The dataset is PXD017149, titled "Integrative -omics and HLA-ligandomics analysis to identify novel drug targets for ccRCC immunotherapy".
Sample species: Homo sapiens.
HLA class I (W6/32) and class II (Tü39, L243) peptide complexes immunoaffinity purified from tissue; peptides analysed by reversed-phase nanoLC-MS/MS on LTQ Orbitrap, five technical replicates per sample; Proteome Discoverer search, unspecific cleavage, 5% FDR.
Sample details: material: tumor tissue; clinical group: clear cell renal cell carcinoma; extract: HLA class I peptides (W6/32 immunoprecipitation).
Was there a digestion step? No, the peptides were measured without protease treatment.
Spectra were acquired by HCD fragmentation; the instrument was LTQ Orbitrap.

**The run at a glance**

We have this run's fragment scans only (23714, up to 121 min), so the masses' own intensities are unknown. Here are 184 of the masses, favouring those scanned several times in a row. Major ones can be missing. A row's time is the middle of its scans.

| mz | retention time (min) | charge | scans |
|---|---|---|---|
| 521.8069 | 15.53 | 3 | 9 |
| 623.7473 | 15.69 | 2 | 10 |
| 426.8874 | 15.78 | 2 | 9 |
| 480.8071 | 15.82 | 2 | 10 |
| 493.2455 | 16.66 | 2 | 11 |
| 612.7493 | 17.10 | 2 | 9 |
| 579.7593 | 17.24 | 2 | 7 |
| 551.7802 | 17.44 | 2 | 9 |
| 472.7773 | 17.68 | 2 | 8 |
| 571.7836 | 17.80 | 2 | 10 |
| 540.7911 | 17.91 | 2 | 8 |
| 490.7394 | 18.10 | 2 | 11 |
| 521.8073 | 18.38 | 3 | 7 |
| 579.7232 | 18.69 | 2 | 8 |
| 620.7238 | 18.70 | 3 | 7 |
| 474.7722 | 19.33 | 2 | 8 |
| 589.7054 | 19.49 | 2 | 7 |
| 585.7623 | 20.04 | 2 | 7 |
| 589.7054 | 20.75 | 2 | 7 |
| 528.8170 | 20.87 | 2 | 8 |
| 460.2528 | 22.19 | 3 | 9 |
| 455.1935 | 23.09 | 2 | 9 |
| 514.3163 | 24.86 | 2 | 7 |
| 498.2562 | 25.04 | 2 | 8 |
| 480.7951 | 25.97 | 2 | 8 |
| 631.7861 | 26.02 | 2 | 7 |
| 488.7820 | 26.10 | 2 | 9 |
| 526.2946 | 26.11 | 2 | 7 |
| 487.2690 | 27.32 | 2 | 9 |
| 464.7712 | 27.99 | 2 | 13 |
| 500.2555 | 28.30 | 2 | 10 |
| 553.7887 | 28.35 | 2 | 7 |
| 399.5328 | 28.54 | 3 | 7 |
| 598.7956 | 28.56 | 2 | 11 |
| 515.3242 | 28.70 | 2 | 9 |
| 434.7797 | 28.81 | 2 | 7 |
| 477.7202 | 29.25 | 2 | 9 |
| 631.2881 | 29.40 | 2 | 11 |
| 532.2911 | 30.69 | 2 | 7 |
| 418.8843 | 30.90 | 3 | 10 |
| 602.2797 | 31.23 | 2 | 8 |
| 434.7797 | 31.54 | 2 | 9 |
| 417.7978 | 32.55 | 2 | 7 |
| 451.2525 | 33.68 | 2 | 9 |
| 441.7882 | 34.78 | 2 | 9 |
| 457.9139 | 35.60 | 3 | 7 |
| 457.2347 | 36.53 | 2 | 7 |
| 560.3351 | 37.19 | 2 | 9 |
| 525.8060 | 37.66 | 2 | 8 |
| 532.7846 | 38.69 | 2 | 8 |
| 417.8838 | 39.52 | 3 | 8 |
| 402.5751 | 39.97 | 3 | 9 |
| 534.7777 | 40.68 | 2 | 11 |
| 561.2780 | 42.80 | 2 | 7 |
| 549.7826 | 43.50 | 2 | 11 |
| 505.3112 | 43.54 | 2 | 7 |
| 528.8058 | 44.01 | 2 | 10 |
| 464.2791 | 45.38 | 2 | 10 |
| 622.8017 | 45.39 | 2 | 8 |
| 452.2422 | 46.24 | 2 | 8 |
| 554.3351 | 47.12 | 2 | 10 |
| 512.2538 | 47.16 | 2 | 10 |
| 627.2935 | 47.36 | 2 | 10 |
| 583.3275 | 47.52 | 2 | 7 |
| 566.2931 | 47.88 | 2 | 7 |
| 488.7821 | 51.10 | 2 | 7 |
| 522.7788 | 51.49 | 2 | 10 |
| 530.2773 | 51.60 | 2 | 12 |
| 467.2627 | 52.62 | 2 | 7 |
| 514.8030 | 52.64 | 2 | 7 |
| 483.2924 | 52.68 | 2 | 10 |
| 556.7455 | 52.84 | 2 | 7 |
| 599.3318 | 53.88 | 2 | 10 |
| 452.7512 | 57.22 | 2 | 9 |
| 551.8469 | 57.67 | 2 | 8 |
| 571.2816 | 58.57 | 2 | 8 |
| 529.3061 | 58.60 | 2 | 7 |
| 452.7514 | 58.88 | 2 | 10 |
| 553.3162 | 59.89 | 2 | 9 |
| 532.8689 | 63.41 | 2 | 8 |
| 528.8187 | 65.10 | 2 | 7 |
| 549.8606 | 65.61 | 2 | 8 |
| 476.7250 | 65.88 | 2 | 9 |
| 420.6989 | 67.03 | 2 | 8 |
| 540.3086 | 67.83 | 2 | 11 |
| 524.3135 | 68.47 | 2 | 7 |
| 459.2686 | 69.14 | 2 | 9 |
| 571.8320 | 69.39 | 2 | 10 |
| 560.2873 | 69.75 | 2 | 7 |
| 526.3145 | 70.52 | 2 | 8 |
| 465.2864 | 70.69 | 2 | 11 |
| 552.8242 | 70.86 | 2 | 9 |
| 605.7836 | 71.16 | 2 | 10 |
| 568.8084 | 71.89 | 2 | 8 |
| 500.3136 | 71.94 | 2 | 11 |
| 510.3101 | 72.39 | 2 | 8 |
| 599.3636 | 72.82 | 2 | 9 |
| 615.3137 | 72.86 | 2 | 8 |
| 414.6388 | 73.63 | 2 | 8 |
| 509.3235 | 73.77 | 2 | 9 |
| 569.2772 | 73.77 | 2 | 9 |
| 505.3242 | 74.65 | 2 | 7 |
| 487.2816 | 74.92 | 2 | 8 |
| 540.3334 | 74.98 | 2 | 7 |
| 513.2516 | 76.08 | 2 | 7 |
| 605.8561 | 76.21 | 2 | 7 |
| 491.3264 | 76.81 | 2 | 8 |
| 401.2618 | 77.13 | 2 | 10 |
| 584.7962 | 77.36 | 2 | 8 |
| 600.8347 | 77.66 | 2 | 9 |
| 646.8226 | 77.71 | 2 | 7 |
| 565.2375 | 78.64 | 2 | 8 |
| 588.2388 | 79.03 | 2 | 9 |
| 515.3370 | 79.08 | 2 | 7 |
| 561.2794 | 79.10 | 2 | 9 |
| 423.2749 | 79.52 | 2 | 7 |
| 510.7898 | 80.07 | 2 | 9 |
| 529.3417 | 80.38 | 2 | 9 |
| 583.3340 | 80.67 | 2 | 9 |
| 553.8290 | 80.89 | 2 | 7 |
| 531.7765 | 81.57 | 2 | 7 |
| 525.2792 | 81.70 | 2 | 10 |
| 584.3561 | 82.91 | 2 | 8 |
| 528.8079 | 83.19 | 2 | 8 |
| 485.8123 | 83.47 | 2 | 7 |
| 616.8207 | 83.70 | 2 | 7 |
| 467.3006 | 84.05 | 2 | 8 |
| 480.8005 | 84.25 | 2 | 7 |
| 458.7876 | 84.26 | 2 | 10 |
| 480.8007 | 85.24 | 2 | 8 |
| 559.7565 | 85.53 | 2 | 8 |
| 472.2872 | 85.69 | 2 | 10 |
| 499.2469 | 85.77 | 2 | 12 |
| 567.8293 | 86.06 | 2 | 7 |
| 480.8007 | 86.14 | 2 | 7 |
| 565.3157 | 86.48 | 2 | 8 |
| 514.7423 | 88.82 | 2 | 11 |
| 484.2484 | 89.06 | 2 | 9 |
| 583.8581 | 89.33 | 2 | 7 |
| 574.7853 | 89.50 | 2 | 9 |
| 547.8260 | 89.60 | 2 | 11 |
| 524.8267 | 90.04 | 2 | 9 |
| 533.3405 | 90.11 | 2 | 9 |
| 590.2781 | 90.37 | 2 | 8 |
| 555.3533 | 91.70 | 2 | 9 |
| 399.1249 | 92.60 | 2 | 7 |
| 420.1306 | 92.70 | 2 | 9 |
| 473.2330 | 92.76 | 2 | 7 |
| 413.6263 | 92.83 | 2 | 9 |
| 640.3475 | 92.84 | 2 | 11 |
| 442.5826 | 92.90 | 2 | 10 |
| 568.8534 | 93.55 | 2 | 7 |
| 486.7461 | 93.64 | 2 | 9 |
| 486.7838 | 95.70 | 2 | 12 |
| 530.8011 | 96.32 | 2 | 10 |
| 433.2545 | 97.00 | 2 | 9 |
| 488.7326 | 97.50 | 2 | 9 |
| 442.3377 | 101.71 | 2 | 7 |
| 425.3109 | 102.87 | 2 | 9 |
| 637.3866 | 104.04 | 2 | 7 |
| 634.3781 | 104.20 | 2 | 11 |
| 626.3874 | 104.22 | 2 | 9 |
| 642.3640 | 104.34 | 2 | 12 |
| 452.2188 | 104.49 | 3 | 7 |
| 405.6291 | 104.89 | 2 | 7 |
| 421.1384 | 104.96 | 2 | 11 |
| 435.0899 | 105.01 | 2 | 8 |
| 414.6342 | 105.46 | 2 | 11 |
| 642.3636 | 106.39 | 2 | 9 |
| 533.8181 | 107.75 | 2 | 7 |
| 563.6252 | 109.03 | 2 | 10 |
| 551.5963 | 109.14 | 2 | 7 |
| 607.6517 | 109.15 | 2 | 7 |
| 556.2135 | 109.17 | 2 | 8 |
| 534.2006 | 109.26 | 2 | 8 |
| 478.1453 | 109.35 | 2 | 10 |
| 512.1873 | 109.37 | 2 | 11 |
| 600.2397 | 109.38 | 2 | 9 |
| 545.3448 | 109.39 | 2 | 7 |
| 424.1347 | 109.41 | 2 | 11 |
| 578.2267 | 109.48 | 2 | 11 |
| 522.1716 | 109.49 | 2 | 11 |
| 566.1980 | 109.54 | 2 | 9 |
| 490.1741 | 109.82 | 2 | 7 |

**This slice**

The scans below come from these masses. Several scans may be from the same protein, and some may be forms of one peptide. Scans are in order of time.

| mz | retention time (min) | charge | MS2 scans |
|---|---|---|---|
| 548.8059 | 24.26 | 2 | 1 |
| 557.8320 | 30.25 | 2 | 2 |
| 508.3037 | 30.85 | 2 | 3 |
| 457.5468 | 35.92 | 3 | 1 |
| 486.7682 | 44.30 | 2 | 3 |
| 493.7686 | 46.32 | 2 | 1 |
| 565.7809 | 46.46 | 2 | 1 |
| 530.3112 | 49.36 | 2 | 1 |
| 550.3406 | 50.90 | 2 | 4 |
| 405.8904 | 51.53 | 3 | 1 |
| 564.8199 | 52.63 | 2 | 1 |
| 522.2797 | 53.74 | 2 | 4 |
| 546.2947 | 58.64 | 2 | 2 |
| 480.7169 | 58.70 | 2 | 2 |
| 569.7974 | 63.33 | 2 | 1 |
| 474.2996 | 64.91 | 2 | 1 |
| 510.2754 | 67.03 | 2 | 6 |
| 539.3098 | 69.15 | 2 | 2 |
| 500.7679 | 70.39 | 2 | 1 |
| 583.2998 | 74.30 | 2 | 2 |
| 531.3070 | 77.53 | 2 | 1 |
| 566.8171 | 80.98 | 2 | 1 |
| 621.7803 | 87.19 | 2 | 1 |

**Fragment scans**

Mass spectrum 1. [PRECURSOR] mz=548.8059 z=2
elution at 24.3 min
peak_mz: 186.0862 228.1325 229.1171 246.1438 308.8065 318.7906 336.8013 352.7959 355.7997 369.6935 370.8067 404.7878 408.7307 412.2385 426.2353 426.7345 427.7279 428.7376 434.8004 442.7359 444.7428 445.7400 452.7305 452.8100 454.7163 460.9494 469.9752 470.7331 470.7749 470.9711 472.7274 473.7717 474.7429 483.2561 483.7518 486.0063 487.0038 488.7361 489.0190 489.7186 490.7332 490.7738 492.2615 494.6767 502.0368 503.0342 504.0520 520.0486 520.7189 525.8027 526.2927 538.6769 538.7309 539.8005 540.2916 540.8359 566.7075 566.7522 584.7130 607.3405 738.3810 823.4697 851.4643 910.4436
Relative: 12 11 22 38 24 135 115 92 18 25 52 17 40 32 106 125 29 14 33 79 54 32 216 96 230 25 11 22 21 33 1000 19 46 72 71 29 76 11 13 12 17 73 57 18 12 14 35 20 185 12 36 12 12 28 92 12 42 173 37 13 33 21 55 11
Leading candidate: HRNKAMINL, probability 0.90
Protein: CDGSH iron-sulfur domain-containing protein 1 (CISD1, Q9NZ45)
Assigned peaks: 426.2353: b7^2+, 540.2916: parent-17^2+, 483.2561: b8^2+, 851.4643: b7, 474.7429: b8-17^2+, 246.1438: y2, 738.3810: b6, 539.8005: parent-18^2+, 369.6935: b6^2+, 229.1171: y2-17, 823.4697: a7, 607.3405: b5, 228.1325: y2-18

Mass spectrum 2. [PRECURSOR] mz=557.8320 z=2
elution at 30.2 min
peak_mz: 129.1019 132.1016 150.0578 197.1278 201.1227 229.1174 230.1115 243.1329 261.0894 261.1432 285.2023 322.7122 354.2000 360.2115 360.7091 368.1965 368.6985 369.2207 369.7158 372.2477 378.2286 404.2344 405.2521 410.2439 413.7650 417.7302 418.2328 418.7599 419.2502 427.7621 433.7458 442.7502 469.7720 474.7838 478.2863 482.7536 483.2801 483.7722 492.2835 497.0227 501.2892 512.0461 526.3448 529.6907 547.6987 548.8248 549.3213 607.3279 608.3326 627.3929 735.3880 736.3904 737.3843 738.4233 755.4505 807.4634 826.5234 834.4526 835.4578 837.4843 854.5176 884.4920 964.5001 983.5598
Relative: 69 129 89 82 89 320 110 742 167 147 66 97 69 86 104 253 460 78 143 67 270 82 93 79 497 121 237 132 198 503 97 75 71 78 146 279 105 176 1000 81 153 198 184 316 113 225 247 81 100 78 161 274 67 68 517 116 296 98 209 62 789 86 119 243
Leading candidate: KRLQTQVEL, probability 0.99
Protein: Switch-associated protein 70 (SWAP70, Q9UH65)
Assigned peaks: 492.2835: b8^2+, 854.5176: b7, 243.1329: y2-18, 755.4505: b6, 427.7621: b7^2+, 229.1174: internal-VE, 826.5234: a7, 378.2286: b6^2+, 549.3213: parent-17^2+, 983.5598: b8, 548.8248: parent-18^2+, 419.2502: b7-17^2+, 526.3448: b4, 483.7722: b8-17^2+, 261.1432: y2, 369.7158: b6-17^2+, 418.7599: b7-18^2+, 132.1016: y1, 230.1115: internal-QT, 483.2801: b8-18^2+, 201.1227: internal-VE-28, 360.2115: y3, 627.3929: b5, 369.2207: b6-18^2+, 738.4233: b6-17, 285.2023: b2, 837.4843: b7-17

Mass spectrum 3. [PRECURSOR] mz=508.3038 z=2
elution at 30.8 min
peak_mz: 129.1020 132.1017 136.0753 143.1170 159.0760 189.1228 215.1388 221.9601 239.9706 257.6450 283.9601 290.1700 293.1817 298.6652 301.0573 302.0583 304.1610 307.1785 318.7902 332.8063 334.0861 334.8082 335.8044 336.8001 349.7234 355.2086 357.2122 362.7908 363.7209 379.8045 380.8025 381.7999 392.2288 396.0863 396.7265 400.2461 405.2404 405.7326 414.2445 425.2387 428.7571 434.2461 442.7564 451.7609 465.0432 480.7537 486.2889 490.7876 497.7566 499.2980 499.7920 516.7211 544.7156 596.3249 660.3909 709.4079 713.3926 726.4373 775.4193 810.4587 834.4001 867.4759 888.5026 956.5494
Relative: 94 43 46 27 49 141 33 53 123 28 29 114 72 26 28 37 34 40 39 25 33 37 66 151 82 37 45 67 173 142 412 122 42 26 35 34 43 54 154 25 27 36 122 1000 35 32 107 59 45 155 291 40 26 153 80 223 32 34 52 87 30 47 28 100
Leading candidate: RRSNVLTGL, probability 0.99
Protein: E3 SUMO-protein ligase CBX4 (CBX4, O00257)
Assigned peaks: 499.7920: parent-17^2+, 709.4079: b6-17, 363.7209: b6^2+, 499.2980: parent-18^2+, 414.2445: b7^2+, 596.3249: b5-17, 189.1228: y2, 442.7564: b8^2+, 290.1700: y3, 810.4587: b7-17, 405.7326: b7-17^2+, 867.4759: b8-17, 132.1017: y1, 405.2404: b7-18^2+, 307.1785: b5^2+, 355.2086: b6-17^2+, 434.2461: b8-17^2+, 726.4373: b6, 257.6450: b4^2+, 298.6652: b5-17^2+
Apparently also in the isolation window: KLDPTKTTL/2 at m/z 508.80, with 357.2122: b3, 660.3909: y6, 775.4193: y7, 888.5026: y8

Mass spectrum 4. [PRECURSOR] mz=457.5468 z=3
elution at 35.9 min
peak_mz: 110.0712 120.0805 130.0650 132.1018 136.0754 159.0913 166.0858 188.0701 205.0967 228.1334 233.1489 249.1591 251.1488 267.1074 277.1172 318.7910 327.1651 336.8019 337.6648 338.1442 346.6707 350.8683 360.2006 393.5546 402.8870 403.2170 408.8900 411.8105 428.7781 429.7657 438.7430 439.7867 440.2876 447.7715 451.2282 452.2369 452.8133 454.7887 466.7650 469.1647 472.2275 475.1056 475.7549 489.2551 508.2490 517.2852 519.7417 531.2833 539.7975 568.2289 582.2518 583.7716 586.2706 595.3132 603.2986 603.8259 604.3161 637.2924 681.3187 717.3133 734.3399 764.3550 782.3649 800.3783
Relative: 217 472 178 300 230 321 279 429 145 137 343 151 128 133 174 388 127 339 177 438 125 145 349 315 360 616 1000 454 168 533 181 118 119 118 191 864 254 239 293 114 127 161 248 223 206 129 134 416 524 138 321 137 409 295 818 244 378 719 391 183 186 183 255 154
Leading candidate: AEHLGEMNRQW, probability 0.99
Protein: Nesprin-2 (SYNE2, Q8WXH0)
Assigned peaks: 603.2986: y4, 637.2924: b6, 338.1442: b3, 586.2706: y4-17, 159.0913: Imm-W, 489.2551: y3, 110.0712: Imm-H, 508.2490: b5, 451.2282: b4, 734.3399: y5, 717.3133: y5-17, 205.0967: y1, 583.7716: b10^2+, 519.7417: b9^2+, 472.2275: y3-17

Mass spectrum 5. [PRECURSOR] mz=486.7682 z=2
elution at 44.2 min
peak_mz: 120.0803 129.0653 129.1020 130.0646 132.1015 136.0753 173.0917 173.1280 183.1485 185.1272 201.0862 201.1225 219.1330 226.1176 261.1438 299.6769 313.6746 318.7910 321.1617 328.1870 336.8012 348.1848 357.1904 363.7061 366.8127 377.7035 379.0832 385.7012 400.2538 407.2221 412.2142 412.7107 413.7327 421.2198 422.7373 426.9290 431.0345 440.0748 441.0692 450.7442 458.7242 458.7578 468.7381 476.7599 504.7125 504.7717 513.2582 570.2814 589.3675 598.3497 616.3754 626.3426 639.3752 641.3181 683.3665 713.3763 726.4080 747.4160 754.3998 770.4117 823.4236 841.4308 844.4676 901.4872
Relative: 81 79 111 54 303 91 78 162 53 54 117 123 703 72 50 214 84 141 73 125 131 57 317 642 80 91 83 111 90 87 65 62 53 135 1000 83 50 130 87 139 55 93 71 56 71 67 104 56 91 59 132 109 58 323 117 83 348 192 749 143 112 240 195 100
Leading candidate: AGPMRQISL, probability 0.99
Protein: Lysine-specific demethylase 9 (RSBN1, Q5VWQ0) (or a close relative)
Assigned peaks: 422.7373: y7^2+, 754.3998: b7, 219.1330: y2, 726.4080: a7, 641.3181: b6, 132.1015: y1, 841.4308: b8, 844.4676: y7, 747.4160: y6, 421.2198: b8^2+, 616.3754: y5, 201.1225: y2-18, 823.4236: b8-18, 626.3426: internal-PMRQI, 513.2582: b5, 901.4872: y8, 377.7035: b7^2+, 713.3763: internal-PMRQIS, 129.0653: b2, 321.1617: b6^2+, 226.1176: b3, 412.2142: b8-18^2+, 412.7107: b8-17^2+, 413.7327: y7-18^2+

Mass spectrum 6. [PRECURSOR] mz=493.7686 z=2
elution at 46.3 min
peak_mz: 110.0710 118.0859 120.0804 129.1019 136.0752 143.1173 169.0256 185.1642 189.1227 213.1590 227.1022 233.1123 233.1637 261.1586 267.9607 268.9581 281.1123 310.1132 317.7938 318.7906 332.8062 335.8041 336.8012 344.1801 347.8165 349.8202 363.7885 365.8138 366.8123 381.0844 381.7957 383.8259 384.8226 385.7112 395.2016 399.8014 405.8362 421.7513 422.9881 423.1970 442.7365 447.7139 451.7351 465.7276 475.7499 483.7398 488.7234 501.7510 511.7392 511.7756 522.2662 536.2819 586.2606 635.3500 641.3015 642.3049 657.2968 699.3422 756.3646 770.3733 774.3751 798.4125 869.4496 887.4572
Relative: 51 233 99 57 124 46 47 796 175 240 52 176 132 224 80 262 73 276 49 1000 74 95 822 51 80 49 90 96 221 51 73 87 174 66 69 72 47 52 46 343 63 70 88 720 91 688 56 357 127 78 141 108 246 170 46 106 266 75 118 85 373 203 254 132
Leading candidate: VIDGHIYAV, probability 0.99
Protein: Kelch-like ECH-associated protein 1 (KEAP1, Q14145)
Assigned peaks: 185.1642: a2, 774.3751: y7, 423.1970: internal-IDGH, 310.1132: internal-DGH, 869.4496: b8, 213.1590: b2, 118.0859: y1, 798.4125: b7, 189.1227: y2, 635.3500: b6, 522.2662: b5, 887.4572: y8, 136.0752: Imm-Y, 756.3646: y7-18, 110.0710: Imm-H

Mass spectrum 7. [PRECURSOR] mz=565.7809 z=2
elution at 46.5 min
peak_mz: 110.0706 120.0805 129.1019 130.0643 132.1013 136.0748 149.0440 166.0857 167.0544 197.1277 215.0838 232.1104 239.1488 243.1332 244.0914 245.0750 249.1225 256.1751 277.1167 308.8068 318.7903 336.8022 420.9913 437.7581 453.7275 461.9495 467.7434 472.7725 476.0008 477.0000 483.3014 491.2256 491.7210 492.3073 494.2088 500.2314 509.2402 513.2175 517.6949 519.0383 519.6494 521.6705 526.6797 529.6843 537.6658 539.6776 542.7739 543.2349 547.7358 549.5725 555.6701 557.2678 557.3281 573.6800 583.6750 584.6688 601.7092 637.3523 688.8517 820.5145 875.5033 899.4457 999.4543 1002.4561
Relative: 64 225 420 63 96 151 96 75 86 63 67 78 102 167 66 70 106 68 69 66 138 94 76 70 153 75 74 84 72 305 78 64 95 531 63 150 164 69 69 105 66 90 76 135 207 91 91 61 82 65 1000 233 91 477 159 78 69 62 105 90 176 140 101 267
Leading candidate: KCFDKTFEI, probability 0.99
Protein: Switch-associated protein 70 (SWAP70, Q9UH65)
Assigned peaks: 1002.4561: y8, 557.2678: parent-17^2+, 120.0805: Imm-F, 243.1332: y2-18, 500.2314: b8^2+, 899.4457: y7, 999.4543: b8, 132.1013: y1, 491.7210: b8-17^2+, 232.1104: b2, 215.0838: b2-17, 491.2256: b8-18^2+, 494.2088: b4, 637.3523: y5

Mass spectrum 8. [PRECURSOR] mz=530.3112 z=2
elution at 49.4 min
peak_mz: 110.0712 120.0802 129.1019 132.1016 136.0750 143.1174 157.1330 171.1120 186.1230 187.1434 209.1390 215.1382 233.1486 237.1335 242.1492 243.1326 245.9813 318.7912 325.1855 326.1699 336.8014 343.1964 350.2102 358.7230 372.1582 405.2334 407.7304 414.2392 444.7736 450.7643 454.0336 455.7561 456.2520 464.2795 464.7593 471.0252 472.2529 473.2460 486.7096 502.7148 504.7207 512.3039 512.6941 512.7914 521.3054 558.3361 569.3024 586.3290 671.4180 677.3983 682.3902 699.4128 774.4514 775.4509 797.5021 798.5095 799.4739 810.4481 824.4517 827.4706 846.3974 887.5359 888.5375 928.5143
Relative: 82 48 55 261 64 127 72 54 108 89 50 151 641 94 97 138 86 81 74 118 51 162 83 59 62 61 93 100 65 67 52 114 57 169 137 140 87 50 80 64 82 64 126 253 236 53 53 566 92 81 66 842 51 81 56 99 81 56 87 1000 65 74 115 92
Leading candidate: QRTSILQTL, probability 0.99
Protein: TNFAIP3-interacting protein 1 (TNIP1, Q15025)
Assigned peaks: 827.4706: b7, 699.4128: b6, 233.1486: y2, 586.3290: b5, 132.1016: y1, 521.3054: parent-18^2+, 343.1964: y3-18, 215.1382: y2-18, 464.7593: b8^2+, 455.7561: b8-18^2+, 414.2392: b7^2+, 242.1492: internal-LQ, 928.5143: b8, 671.4180: a6, 350.2102: b6^2+, 775.4509: y7, 799.4739: a7, 682.3902: b6-17, 405.2334: b7-18^2+, 456.2520: b8-17^2+, 810.4481: b7-17, 558.3361: a5, 569.3024: b5-17, 473.2460: b4

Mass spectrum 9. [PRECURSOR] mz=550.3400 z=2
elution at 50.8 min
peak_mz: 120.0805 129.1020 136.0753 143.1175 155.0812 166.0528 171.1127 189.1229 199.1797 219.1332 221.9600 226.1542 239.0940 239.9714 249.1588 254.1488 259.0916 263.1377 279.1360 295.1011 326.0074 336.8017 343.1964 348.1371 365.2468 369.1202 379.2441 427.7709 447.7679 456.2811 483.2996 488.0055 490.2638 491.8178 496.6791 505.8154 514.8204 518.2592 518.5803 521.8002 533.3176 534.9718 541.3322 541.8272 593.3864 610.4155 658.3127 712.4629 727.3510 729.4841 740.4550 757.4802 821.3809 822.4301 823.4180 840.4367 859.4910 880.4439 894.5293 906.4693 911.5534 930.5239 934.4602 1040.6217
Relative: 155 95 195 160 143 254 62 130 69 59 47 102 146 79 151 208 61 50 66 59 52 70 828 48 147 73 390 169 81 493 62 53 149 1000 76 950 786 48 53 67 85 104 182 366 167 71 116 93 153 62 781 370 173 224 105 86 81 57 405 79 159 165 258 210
Leading candidate: RRLALFPGVA, probability 0.99
Protein: Protein disulfide-isomerase A3 (PDIA3, P30101)
Assigned peaks: 505.8154: b9^2+, 343.1964: y4, 740.4550: b6-17, 456.2811: b8^2+, 894.5293: b8-17, 379.2441: b6^2+, 757.4802: b6, 541.8272: parent-17^2+, 254.1488: internal-PGV, 541.3322: parent-18^2+, 427.7709: b7^2+, 593.3864: b5-17, 911.5534: b8, 120.0805: Imm-F, 490.2638: y5, 155.0812: internal-PG, 189.1229: y2, 447.7679: b8-17^2+, 610.4155: b5, 171.1127: y2-18, 729.4841: a6

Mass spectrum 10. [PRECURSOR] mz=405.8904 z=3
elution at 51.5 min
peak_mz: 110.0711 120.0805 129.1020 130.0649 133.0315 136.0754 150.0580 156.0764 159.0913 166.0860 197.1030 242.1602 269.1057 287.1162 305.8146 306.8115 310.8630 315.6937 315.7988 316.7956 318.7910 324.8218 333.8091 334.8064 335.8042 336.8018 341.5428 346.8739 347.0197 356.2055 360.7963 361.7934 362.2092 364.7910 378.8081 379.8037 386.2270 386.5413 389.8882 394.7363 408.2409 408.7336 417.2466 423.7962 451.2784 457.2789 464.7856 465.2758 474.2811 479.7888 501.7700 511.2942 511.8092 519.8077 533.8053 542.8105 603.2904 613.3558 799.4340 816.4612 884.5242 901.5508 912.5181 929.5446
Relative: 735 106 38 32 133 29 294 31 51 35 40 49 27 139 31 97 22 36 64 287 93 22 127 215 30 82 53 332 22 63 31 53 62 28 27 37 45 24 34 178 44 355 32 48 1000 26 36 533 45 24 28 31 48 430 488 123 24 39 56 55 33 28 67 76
Leading candidate: GRLRFWIHM, probability 0.99
Protein: Lipid scramblase CLPTM1L (CLPTM1L, Q96KA5)
Assigned peaks: 110.0711: Imm-H, 465.2758: b7^2+, 533.8053: b8^2+, 408.7336: b6^2+, 150.0580: y1, 287.1162: y2, 120.0805: Imm-F, 929.5446: b7, 912.5181: b7-17, 799.4340: b6-17, 816.4612: b6, 159.0913: Imm-W, 242.1602: b4^2+, 197.1030: b2-17, 613.3558: b5-17, 315.6937: b5^2+, 501.7700: y7^2+, 901.5508: a7, 269.1057: y2-18

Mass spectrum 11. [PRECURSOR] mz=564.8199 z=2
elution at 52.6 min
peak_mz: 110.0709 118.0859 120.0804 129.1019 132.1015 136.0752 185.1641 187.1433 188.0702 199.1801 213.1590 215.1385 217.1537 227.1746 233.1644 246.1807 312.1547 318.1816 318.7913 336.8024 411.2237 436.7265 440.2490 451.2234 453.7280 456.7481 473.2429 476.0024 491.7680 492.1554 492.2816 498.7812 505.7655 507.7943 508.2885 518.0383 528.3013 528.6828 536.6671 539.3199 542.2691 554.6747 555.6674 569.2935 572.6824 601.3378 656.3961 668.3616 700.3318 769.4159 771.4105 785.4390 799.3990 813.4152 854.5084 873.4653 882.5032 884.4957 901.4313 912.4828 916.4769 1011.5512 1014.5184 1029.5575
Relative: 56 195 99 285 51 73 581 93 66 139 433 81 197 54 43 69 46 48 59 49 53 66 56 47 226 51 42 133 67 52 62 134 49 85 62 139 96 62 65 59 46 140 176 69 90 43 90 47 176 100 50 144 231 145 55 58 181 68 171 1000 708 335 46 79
Leading candidate: VLMEKPDVVV, probability 0.99
Protein: Probable ATP-dependent RNA helicase DDX56 (DDX56, Q9NY93)
Assigned peaks: 912.4828: b8, 916.4769: y8, 185.1641: a2, 213.1590: b2, 1011.5512: b9, 217.1537: y2, 118.0859: y1, 813.4152: b7, 785.4390: y7, 528.3013: y5, 656.3961: y6, 1029.5575: y9, 440.2490: internal-KPDV, 411.2237: internal-PDVV, 456.7481: b8^2+, 312.1547: internal-PDV, 601.3378: b5, 473.2429: b4

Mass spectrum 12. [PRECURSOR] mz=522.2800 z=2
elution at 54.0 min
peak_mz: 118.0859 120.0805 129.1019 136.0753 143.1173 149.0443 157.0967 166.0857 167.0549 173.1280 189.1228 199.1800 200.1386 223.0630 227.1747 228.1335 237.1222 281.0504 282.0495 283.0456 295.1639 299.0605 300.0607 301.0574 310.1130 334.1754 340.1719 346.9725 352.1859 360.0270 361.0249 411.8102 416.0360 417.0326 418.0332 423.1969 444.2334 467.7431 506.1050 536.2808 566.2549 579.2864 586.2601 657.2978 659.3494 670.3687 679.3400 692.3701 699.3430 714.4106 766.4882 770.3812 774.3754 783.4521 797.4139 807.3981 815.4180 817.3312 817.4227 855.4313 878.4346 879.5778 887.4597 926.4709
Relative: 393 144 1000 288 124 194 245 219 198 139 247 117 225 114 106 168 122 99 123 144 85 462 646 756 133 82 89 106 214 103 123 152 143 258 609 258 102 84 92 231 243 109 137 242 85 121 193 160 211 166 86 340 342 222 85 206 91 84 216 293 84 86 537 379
Against scan 6, this peptide measures about 57.02 Da heavier. The peaks in common include that scan's y1, y2, y7 and y8. Shifted by that mass: scan 6's b5 to 579.2864 (b6 here), b6 to 692.3701 (b7 here), b7 to 855.4313 (b8 here), b8 to 926.4709 (b9 here).
Leading candidate: GVIDGHIYAV, probability 0.99
Protein: Kelch-like ECH-associated protein 1 (KEAP1, Q14145)
Assigned peaks: 129.1019: a2, 887.4597: y8, 118.0859: y1, 926.4709: b9, 774.3754: y7, 855.4313: b8, 136.0753: Imm-Y, 423.1969: internal-IDGH, 189.1228: y2, 157.0967: b2, 352.1859: y3, 692.3701: b7, 310.1130: internal-DGH, 579.2864: b6, 444.2334: y8^2+, 659.3494: y6, 334.1754: y3-18

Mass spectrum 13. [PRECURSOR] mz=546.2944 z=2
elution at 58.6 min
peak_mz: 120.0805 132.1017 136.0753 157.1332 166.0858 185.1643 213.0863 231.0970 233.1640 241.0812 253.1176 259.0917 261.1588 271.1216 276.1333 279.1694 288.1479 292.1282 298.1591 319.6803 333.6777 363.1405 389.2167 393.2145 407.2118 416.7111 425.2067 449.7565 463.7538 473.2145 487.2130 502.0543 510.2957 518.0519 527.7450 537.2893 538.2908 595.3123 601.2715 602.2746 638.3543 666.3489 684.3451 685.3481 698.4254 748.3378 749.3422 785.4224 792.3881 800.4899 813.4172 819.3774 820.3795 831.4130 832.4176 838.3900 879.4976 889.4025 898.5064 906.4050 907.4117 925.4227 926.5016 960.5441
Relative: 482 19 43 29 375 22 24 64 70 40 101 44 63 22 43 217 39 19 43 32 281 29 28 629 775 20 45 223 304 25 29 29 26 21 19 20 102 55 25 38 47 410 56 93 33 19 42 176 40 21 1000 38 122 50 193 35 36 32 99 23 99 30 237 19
Leading candidate: MRHLGAFLF, probability 0.99
Protein: Transcobalamin-2 (TCN2, P20062)
Assigned peaks: 813.4172: b7, 407.2118: b7^2+, 120.0805: Imm-F, 666.3489: b6, 166.0858: y1, 463.7538: b8^2+, 333.6777: b6^2+, 926.5016: b8, 279.1694: y2, 785.4224: a7, 538.2908: b4, 898.5064: a8, 261.1588: y2-18, 595.3123: b5, 638.3543: a6, 425.2067: b3, 298.1591: b5^2+, 276.1333: internal-GAF, 288.1479: b2, 389.2167: internal-LGAF, 510.2957: a4, 271.1216: b2-17, 537.2893: parent-18^2+, 960.5441: y8

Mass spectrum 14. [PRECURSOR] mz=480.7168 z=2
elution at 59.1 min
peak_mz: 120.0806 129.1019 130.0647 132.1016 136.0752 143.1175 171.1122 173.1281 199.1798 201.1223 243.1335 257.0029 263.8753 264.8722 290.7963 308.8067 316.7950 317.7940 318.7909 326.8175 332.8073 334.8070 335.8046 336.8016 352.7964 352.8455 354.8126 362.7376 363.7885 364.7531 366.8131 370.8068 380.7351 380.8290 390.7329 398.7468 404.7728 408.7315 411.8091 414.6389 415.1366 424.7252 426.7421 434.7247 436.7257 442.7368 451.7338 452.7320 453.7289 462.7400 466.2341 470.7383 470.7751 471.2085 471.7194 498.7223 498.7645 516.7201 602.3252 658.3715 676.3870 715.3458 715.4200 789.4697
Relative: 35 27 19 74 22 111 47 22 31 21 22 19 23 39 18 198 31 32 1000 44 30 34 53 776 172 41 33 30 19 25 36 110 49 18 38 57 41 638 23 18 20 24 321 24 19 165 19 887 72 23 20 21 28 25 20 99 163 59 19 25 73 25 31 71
Leading candidate: DENDAGNLI, probability 0.45 or none of these, probability 0.55
Protein: Serine/threonine-protein kinase 31 (STK31, Q9BXU1), if the peptide is right
Assigned peaks: 132.1016: y1, 471.7194: parent-18^2+, 602.3252: y6

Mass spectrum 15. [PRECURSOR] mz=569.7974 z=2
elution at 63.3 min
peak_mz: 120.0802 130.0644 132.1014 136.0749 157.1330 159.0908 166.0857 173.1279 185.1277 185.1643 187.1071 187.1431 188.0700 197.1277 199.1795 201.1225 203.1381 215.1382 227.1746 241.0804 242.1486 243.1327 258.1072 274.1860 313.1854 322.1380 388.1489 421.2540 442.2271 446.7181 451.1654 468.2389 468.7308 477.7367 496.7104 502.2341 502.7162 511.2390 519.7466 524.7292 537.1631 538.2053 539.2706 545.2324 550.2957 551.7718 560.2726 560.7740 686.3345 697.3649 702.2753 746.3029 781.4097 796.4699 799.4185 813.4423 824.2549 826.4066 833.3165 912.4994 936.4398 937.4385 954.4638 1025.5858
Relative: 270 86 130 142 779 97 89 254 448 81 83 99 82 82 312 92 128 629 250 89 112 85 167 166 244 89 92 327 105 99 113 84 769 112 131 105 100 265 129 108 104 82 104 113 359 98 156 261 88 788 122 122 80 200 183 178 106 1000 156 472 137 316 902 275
Leading candidate: ALQEFEFRV, probability 0.99
Protein: Protocadherin beta-14 (PCDHB14, Q9Y5E9)
Assigned peaks: 826.4066: y6, 954.4638: y7, 697.3649: y5, 157.1330: a2, 468.7308: y7-18^2+, 185.1277: b2, 550.2957: y4, 421.2540: y3, 937.4385: y7-17, 120.0802: Imm-F, 313.1854: b3, 258.1072: internal-QE, 274.1860: y2, 242.1486: internal-LQ, 477.7367: y7^2+, 442.2271: b4

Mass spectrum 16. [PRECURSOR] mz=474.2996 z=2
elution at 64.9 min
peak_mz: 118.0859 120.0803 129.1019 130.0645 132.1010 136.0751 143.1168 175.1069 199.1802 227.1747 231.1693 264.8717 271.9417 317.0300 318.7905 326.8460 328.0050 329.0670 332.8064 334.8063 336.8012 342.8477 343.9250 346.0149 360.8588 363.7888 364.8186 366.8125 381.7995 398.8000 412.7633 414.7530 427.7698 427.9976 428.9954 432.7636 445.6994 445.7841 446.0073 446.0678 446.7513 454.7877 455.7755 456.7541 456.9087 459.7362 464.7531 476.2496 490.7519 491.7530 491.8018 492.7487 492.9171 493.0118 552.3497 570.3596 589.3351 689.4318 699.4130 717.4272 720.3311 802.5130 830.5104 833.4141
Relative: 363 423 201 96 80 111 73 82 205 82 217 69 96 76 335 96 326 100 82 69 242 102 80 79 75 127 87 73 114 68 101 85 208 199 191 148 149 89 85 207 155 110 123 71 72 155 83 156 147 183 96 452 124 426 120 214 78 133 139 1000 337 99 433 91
Leading candidate: KILGASFLV, probability 0.90
Protein: T cell receptor alpha variable 23/delta variable 6 (TRAV23DV6, A0A075B6W5)
Assigned peaks: 717.4272: b7, 830.5104: b8, 120.0803: Imm-F, 118.0859: y1, 231.1693: y2, 570.3596: b6, 699.4130: b7-18, 689.4318: a7, 552.3497: b6-18, 802.5130: a8

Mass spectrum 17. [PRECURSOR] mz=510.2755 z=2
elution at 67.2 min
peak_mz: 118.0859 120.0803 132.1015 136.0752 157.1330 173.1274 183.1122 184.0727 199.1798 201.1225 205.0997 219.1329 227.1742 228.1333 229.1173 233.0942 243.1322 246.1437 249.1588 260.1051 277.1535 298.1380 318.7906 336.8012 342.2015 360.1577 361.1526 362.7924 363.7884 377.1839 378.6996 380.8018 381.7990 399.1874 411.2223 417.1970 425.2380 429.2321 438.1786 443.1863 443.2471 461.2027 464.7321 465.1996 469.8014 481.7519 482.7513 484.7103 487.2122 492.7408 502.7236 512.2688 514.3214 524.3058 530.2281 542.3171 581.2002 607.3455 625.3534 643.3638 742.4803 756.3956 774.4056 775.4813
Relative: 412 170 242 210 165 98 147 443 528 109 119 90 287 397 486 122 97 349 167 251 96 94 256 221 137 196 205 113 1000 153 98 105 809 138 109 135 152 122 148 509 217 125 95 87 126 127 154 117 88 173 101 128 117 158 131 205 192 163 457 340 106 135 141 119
Leading candidate: LLDTVTMQV, probability 0.99
Protein: Coatomer subunit gamma-1 (COPG1, Q9Y678)
Assigned peaks: 199.1798: a2, 229.1173: y2-17, 625.3534: b6-18, 118.0859: y1, 228.1333: y2-18, 246.1437: y2, 643.3638: b6, 227.1742: b2, 443.2471: b4, 361.1526: internal-TMQ, 542.3171: b5, 360.1577: y3-17, 524.3058: b5-18, 377.1839: y3, 425.2380: b4-18, 774.4056: b7, 342.2015: b3, 756.3956: b7-18, 417.1970: internal-DTVT, 461.2027: y4-17, 429.2321: internal-LDTV, 514.3214: a5

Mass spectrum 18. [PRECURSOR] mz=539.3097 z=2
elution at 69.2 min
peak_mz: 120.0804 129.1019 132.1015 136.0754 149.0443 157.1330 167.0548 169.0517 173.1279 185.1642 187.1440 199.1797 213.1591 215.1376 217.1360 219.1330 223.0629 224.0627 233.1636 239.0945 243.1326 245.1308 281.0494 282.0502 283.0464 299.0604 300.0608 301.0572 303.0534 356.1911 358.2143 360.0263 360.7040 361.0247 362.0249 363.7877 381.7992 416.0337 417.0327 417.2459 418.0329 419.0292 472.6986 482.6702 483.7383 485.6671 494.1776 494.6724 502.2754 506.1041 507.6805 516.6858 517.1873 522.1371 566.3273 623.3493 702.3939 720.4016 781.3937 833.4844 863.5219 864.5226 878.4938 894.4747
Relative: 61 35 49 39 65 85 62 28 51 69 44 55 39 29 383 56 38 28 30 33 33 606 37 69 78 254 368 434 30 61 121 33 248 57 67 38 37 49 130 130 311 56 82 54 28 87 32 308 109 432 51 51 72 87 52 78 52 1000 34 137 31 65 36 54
Leading candidate: MLLPGPLHSL, probability 0.99
Protein: Nesprin-2 (SYNE2, Q8WXH0)
Assigned peaks: 720.4016: y7, 245.1308: b2, 217.1360: a2, 360.7040: y7^2+, 833.4844: y8, 417.2459: y8^2+, 358.2143: b3, 502.2754: internal-PGPLH, 623.3493: y6, 356.1911: y3, 219.1330: y2, 566.3273: y5, 702.3939: y7-18, 132.1015: y1

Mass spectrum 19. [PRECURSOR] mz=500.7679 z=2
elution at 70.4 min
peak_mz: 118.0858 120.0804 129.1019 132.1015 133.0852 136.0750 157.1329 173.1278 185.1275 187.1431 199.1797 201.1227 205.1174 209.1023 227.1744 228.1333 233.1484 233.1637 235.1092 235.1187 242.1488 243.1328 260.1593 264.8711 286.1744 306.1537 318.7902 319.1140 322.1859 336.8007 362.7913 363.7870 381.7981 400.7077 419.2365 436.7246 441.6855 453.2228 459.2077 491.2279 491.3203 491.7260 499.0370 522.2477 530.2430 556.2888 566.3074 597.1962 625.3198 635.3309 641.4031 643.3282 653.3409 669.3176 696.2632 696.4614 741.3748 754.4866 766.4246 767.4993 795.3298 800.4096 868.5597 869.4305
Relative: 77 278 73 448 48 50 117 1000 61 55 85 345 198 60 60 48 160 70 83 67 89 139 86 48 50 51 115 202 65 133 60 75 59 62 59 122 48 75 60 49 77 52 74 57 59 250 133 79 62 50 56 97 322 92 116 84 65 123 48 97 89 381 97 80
Leading candidate: SLFPHAICL, probability 0.99
Protein: KICSTOR complex protein ITFG2 (ITFG2, Q969R8)
Assigned peaks: 173.1278: a2, 132.1015: y1, 800.4096: y7, 201.1227: b2, 653.3409: b6, 120.0804: Imm-F, 556.2888: y5, 157.1329: internal-AI-28, 235.1092: y2, 869.4305: b8, 453.2228: internal-FPHA, 235.1187: internal-PH, 322.1859: internal-HAI, 400.7077: y7^2+, 185.1275: internal-AI, 209.1023: internal-HA, 419.2365: internal-PHAI, 522.2477: internal-PHAIC, 306.1537: internal-PHA, 635.3309: b6-18, 766.4246: b7

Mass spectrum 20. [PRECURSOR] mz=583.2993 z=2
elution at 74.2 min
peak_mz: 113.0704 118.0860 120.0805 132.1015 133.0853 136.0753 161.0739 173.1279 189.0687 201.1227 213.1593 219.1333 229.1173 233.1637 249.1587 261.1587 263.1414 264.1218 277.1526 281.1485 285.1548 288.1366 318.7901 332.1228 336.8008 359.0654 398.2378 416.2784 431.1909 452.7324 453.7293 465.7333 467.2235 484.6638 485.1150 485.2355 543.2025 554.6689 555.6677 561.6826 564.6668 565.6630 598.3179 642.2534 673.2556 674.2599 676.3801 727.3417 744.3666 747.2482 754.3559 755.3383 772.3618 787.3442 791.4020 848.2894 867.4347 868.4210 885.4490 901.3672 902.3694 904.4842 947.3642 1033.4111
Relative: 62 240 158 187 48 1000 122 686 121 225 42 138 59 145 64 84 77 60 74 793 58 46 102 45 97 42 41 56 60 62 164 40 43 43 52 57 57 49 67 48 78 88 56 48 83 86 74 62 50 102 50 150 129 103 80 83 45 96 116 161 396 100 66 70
Leading candidate: GMVEANGLIYV, probability 0.99
Protein: Kelch-like protein 7 (KLHL7, Q8IXQ5)
Assigned peaks: 136.0753: Imm-Y, 281.1485: y2, 118.0860: y1, 755.3383: b8-17, 772.3618: b8, 161.0739: a2, 189.0687: b2, 885.4490: b9, 868.4210: b9-17, 285.1548: internal-NGL, 744.3666: a8, 754.3559: b8-18, 642.2534: b7-17, 288.1366: b3, 867.4347: b9-18, 398.2378: internal-NGLI

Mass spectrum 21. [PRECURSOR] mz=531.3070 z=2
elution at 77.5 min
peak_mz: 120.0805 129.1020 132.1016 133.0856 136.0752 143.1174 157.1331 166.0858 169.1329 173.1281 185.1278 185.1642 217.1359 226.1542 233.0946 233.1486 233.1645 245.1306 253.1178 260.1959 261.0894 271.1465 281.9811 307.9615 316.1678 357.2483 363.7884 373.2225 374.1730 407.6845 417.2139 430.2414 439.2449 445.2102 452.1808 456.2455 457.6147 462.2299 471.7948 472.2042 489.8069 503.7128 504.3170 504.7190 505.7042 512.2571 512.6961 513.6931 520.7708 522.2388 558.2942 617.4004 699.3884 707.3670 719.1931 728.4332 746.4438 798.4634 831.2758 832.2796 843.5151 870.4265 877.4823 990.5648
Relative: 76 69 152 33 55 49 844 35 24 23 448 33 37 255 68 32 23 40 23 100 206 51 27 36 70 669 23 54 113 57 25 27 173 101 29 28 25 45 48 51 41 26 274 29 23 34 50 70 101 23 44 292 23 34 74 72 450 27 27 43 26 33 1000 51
Leading candidate: ALMELFPKL, probability 0.99
Protein: Small subunit processome component 20 homolog (UTP20, O75691)
Assigned peaks: 877.4823: y7, 157.1331: a2, 357.2483: y3, 746.4438: y6, 185.1278: b2, 617.4004: y5, 504.3170: y4, 226.1542: internal-PK, 261.0894: internal-ME, 439.2449: y7^2+, 132.1016: y1, 374.1730: internal-LME, 445.2102: b4, 260.1959: y2, 120.0805: Imm-F, 728.4332: y6-18, 316.1678: b3, 233.0946: internal-ME-28, 373.2225: internal-FPK, 990.5648: y8, 558.2942: b5, 245.1306: internal-LM, 217.1359: internal-LM-28, 430.2414: y7-18^2+, 417.2139: a4

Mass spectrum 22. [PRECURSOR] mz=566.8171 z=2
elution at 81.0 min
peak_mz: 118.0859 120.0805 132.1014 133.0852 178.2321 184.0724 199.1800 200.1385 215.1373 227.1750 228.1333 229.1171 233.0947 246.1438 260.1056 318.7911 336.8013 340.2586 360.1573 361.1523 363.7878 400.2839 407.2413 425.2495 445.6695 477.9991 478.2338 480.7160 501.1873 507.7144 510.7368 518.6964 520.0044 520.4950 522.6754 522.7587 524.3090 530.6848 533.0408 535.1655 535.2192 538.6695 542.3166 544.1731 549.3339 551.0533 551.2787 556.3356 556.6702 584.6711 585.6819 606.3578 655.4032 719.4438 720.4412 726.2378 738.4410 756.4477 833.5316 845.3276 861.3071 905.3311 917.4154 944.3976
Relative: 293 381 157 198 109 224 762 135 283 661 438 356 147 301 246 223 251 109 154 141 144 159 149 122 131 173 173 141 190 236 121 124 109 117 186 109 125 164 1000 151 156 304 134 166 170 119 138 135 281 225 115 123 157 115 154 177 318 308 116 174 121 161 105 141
Against scan 17, the neutral mass is about 113.08 Da heavier. Shared peaks include scan 17's b2, y1 and y2. Shifted by that mass: that scan's b4 to 556.3356 (b5 here), b5 to 655.4032 (b6 here), b6 to 756.4477 (b7 here).
Leading candidate: LLLDTVTMQV, probability 0.99
Protein: Coatomer subunit gamma-1 (COPG1, Q9Y678)
Assigned peaks: 199.1800: a2, 227.1750: b2, 228.1333: y2-18, 229.1171: y2-17, 738.4410: b7-18, 756.4477: b7, 246.1438: y2, 118.0859: y1, 478.2338: y4, 655.4032: b6, 360.1573: y3-17, 361.1523: internal-TMQ, 556.3356: b5, 340.2586: b3

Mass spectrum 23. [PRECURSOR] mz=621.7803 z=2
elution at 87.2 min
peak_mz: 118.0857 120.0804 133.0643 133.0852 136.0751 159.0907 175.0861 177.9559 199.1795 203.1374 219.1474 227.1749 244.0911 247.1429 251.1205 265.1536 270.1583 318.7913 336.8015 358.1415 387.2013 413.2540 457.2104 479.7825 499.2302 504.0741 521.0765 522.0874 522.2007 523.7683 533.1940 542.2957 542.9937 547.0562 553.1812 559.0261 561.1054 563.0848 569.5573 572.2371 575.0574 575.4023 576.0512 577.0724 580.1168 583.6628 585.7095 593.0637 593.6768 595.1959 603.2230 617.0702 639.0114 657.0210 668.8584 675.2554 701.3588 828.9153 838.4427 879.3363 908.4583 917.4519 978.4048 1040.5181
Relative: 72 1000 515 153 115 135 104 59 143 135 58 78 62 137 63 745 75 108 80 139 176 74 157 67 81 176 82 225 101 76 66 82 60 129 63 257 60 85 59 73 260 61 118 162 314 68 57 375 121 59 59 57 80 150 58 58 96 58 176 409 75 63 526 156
Leading candidate: FMQDPMEVFV, probability 0.85 or none of these, probability 0.15
Protein: ATP-dependent RNA helicase DDX39A (DDX39A, O00148)
Assigned peaks: 120.0804: Imm-F, 265.1536: y2, 978.4048: b8, 879.3363: b7, 457.2104: internal-PMEV, 358.1415: internal-PME, 247.1429: y2-18, 522.2007: b4, 118.0857: y1, 251.1205: a2

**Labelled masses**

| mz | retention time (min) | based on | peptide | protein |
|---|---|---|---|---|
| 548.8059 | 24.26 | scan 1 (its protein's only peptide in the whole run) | HRNKAMINL | CISD1 (rests on one peptide) |
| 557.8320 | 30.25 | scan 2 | KRLQTQVEL | SWAP70 |
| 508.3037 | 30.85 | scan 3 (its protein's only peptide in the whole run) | RRSNVLTGL | CBX4 (rests on one peptide) |
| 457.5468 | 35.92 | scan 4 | AEHLGEMNRQW | SYNE2 |
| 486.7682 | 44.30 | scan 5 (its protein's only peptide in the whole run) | AGPMRQISL | RSBN1 (or a close relative) (rests on one peptide) |
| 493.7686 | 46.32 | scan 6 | VIDGHIYAV | KEAP1 |
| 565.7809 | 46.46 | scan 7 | KCFDKTFEI | SWAP70 |
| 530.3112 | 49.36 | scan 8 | QRTSILQTL | TNIP1 |
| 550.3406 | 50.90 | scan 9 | RRLALFPGVA | PDIA3 |
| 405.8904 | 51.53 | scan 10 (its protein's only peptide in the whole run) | GRLRFWIHM | CLPTM1L (rests on one peptide) |
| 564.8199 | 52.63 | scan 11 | VLMEKPDVVV | DDX56 |
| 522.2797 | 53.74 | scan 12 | GVIDGHIYAV | KEAP1 |
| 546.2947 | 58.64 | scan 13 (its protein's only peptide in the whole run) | MRHLGAFLF | TCN2 (rests on one peptide) |
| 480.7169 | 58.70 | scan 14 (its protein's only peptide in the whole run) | DENDAGNLI (only a guess) | STK31, if the peptide is right (rests on one peptide) |
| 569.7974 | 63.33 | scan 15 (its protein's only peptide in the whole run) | ALQEFEFRV | PCDHB14 (rests on one peptide) |
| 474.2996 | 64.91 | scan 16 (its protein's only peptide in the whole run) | KILGASFLV | TRAV23DV6 (rests on one peptide) |
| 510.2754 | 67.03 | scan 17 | LLDTVTMQV | COPG1 |
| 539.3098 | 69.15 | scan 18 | MLLPGPLHSL | SYNE2 |
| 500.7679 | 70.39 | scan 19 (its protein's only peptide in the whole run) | SLFPHAICL | ITFG2 (rests on one peptide) |
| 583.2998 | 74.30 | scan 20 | GMVEANGLIYV | KLHL7 |
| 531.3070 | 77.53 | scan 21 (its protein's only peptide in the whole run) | ALMELFPKL | UTP20 (rests on one peptide) |
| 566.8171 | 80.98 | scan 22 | LLLDTVTMQV | COPG1 |
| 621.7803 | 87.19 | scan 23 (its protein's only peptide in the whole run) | FMQDPMEVFV | DDX39A (rests on one peptide) |

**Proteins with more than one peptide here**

- Scans 2 and 7: 2 peptides of Switch-associated protein 70 (SWAP70, Q9UH65). These scans cover residues 278-286 and 375-383 of its 585 residues.
- Scans 4 and 18: 2 peptides of Nesprin-2 (SYNE2, Q8WXH0). These scans cover residues 5141-5151 and 5466-5475 of its 6885 residues.
- Scans 6 and 12: 2 peptides of Kelch-like ECH-associated protein 1 (KEAP1, Q14145). These scans cover residues 419-428 of its 624 residues.
- Scans 17 and 22: 2 peptides of Coatomer subunit gamma-1 (COPG1, Q9Y678). These scans cover residues 847-856 of its 874 residues.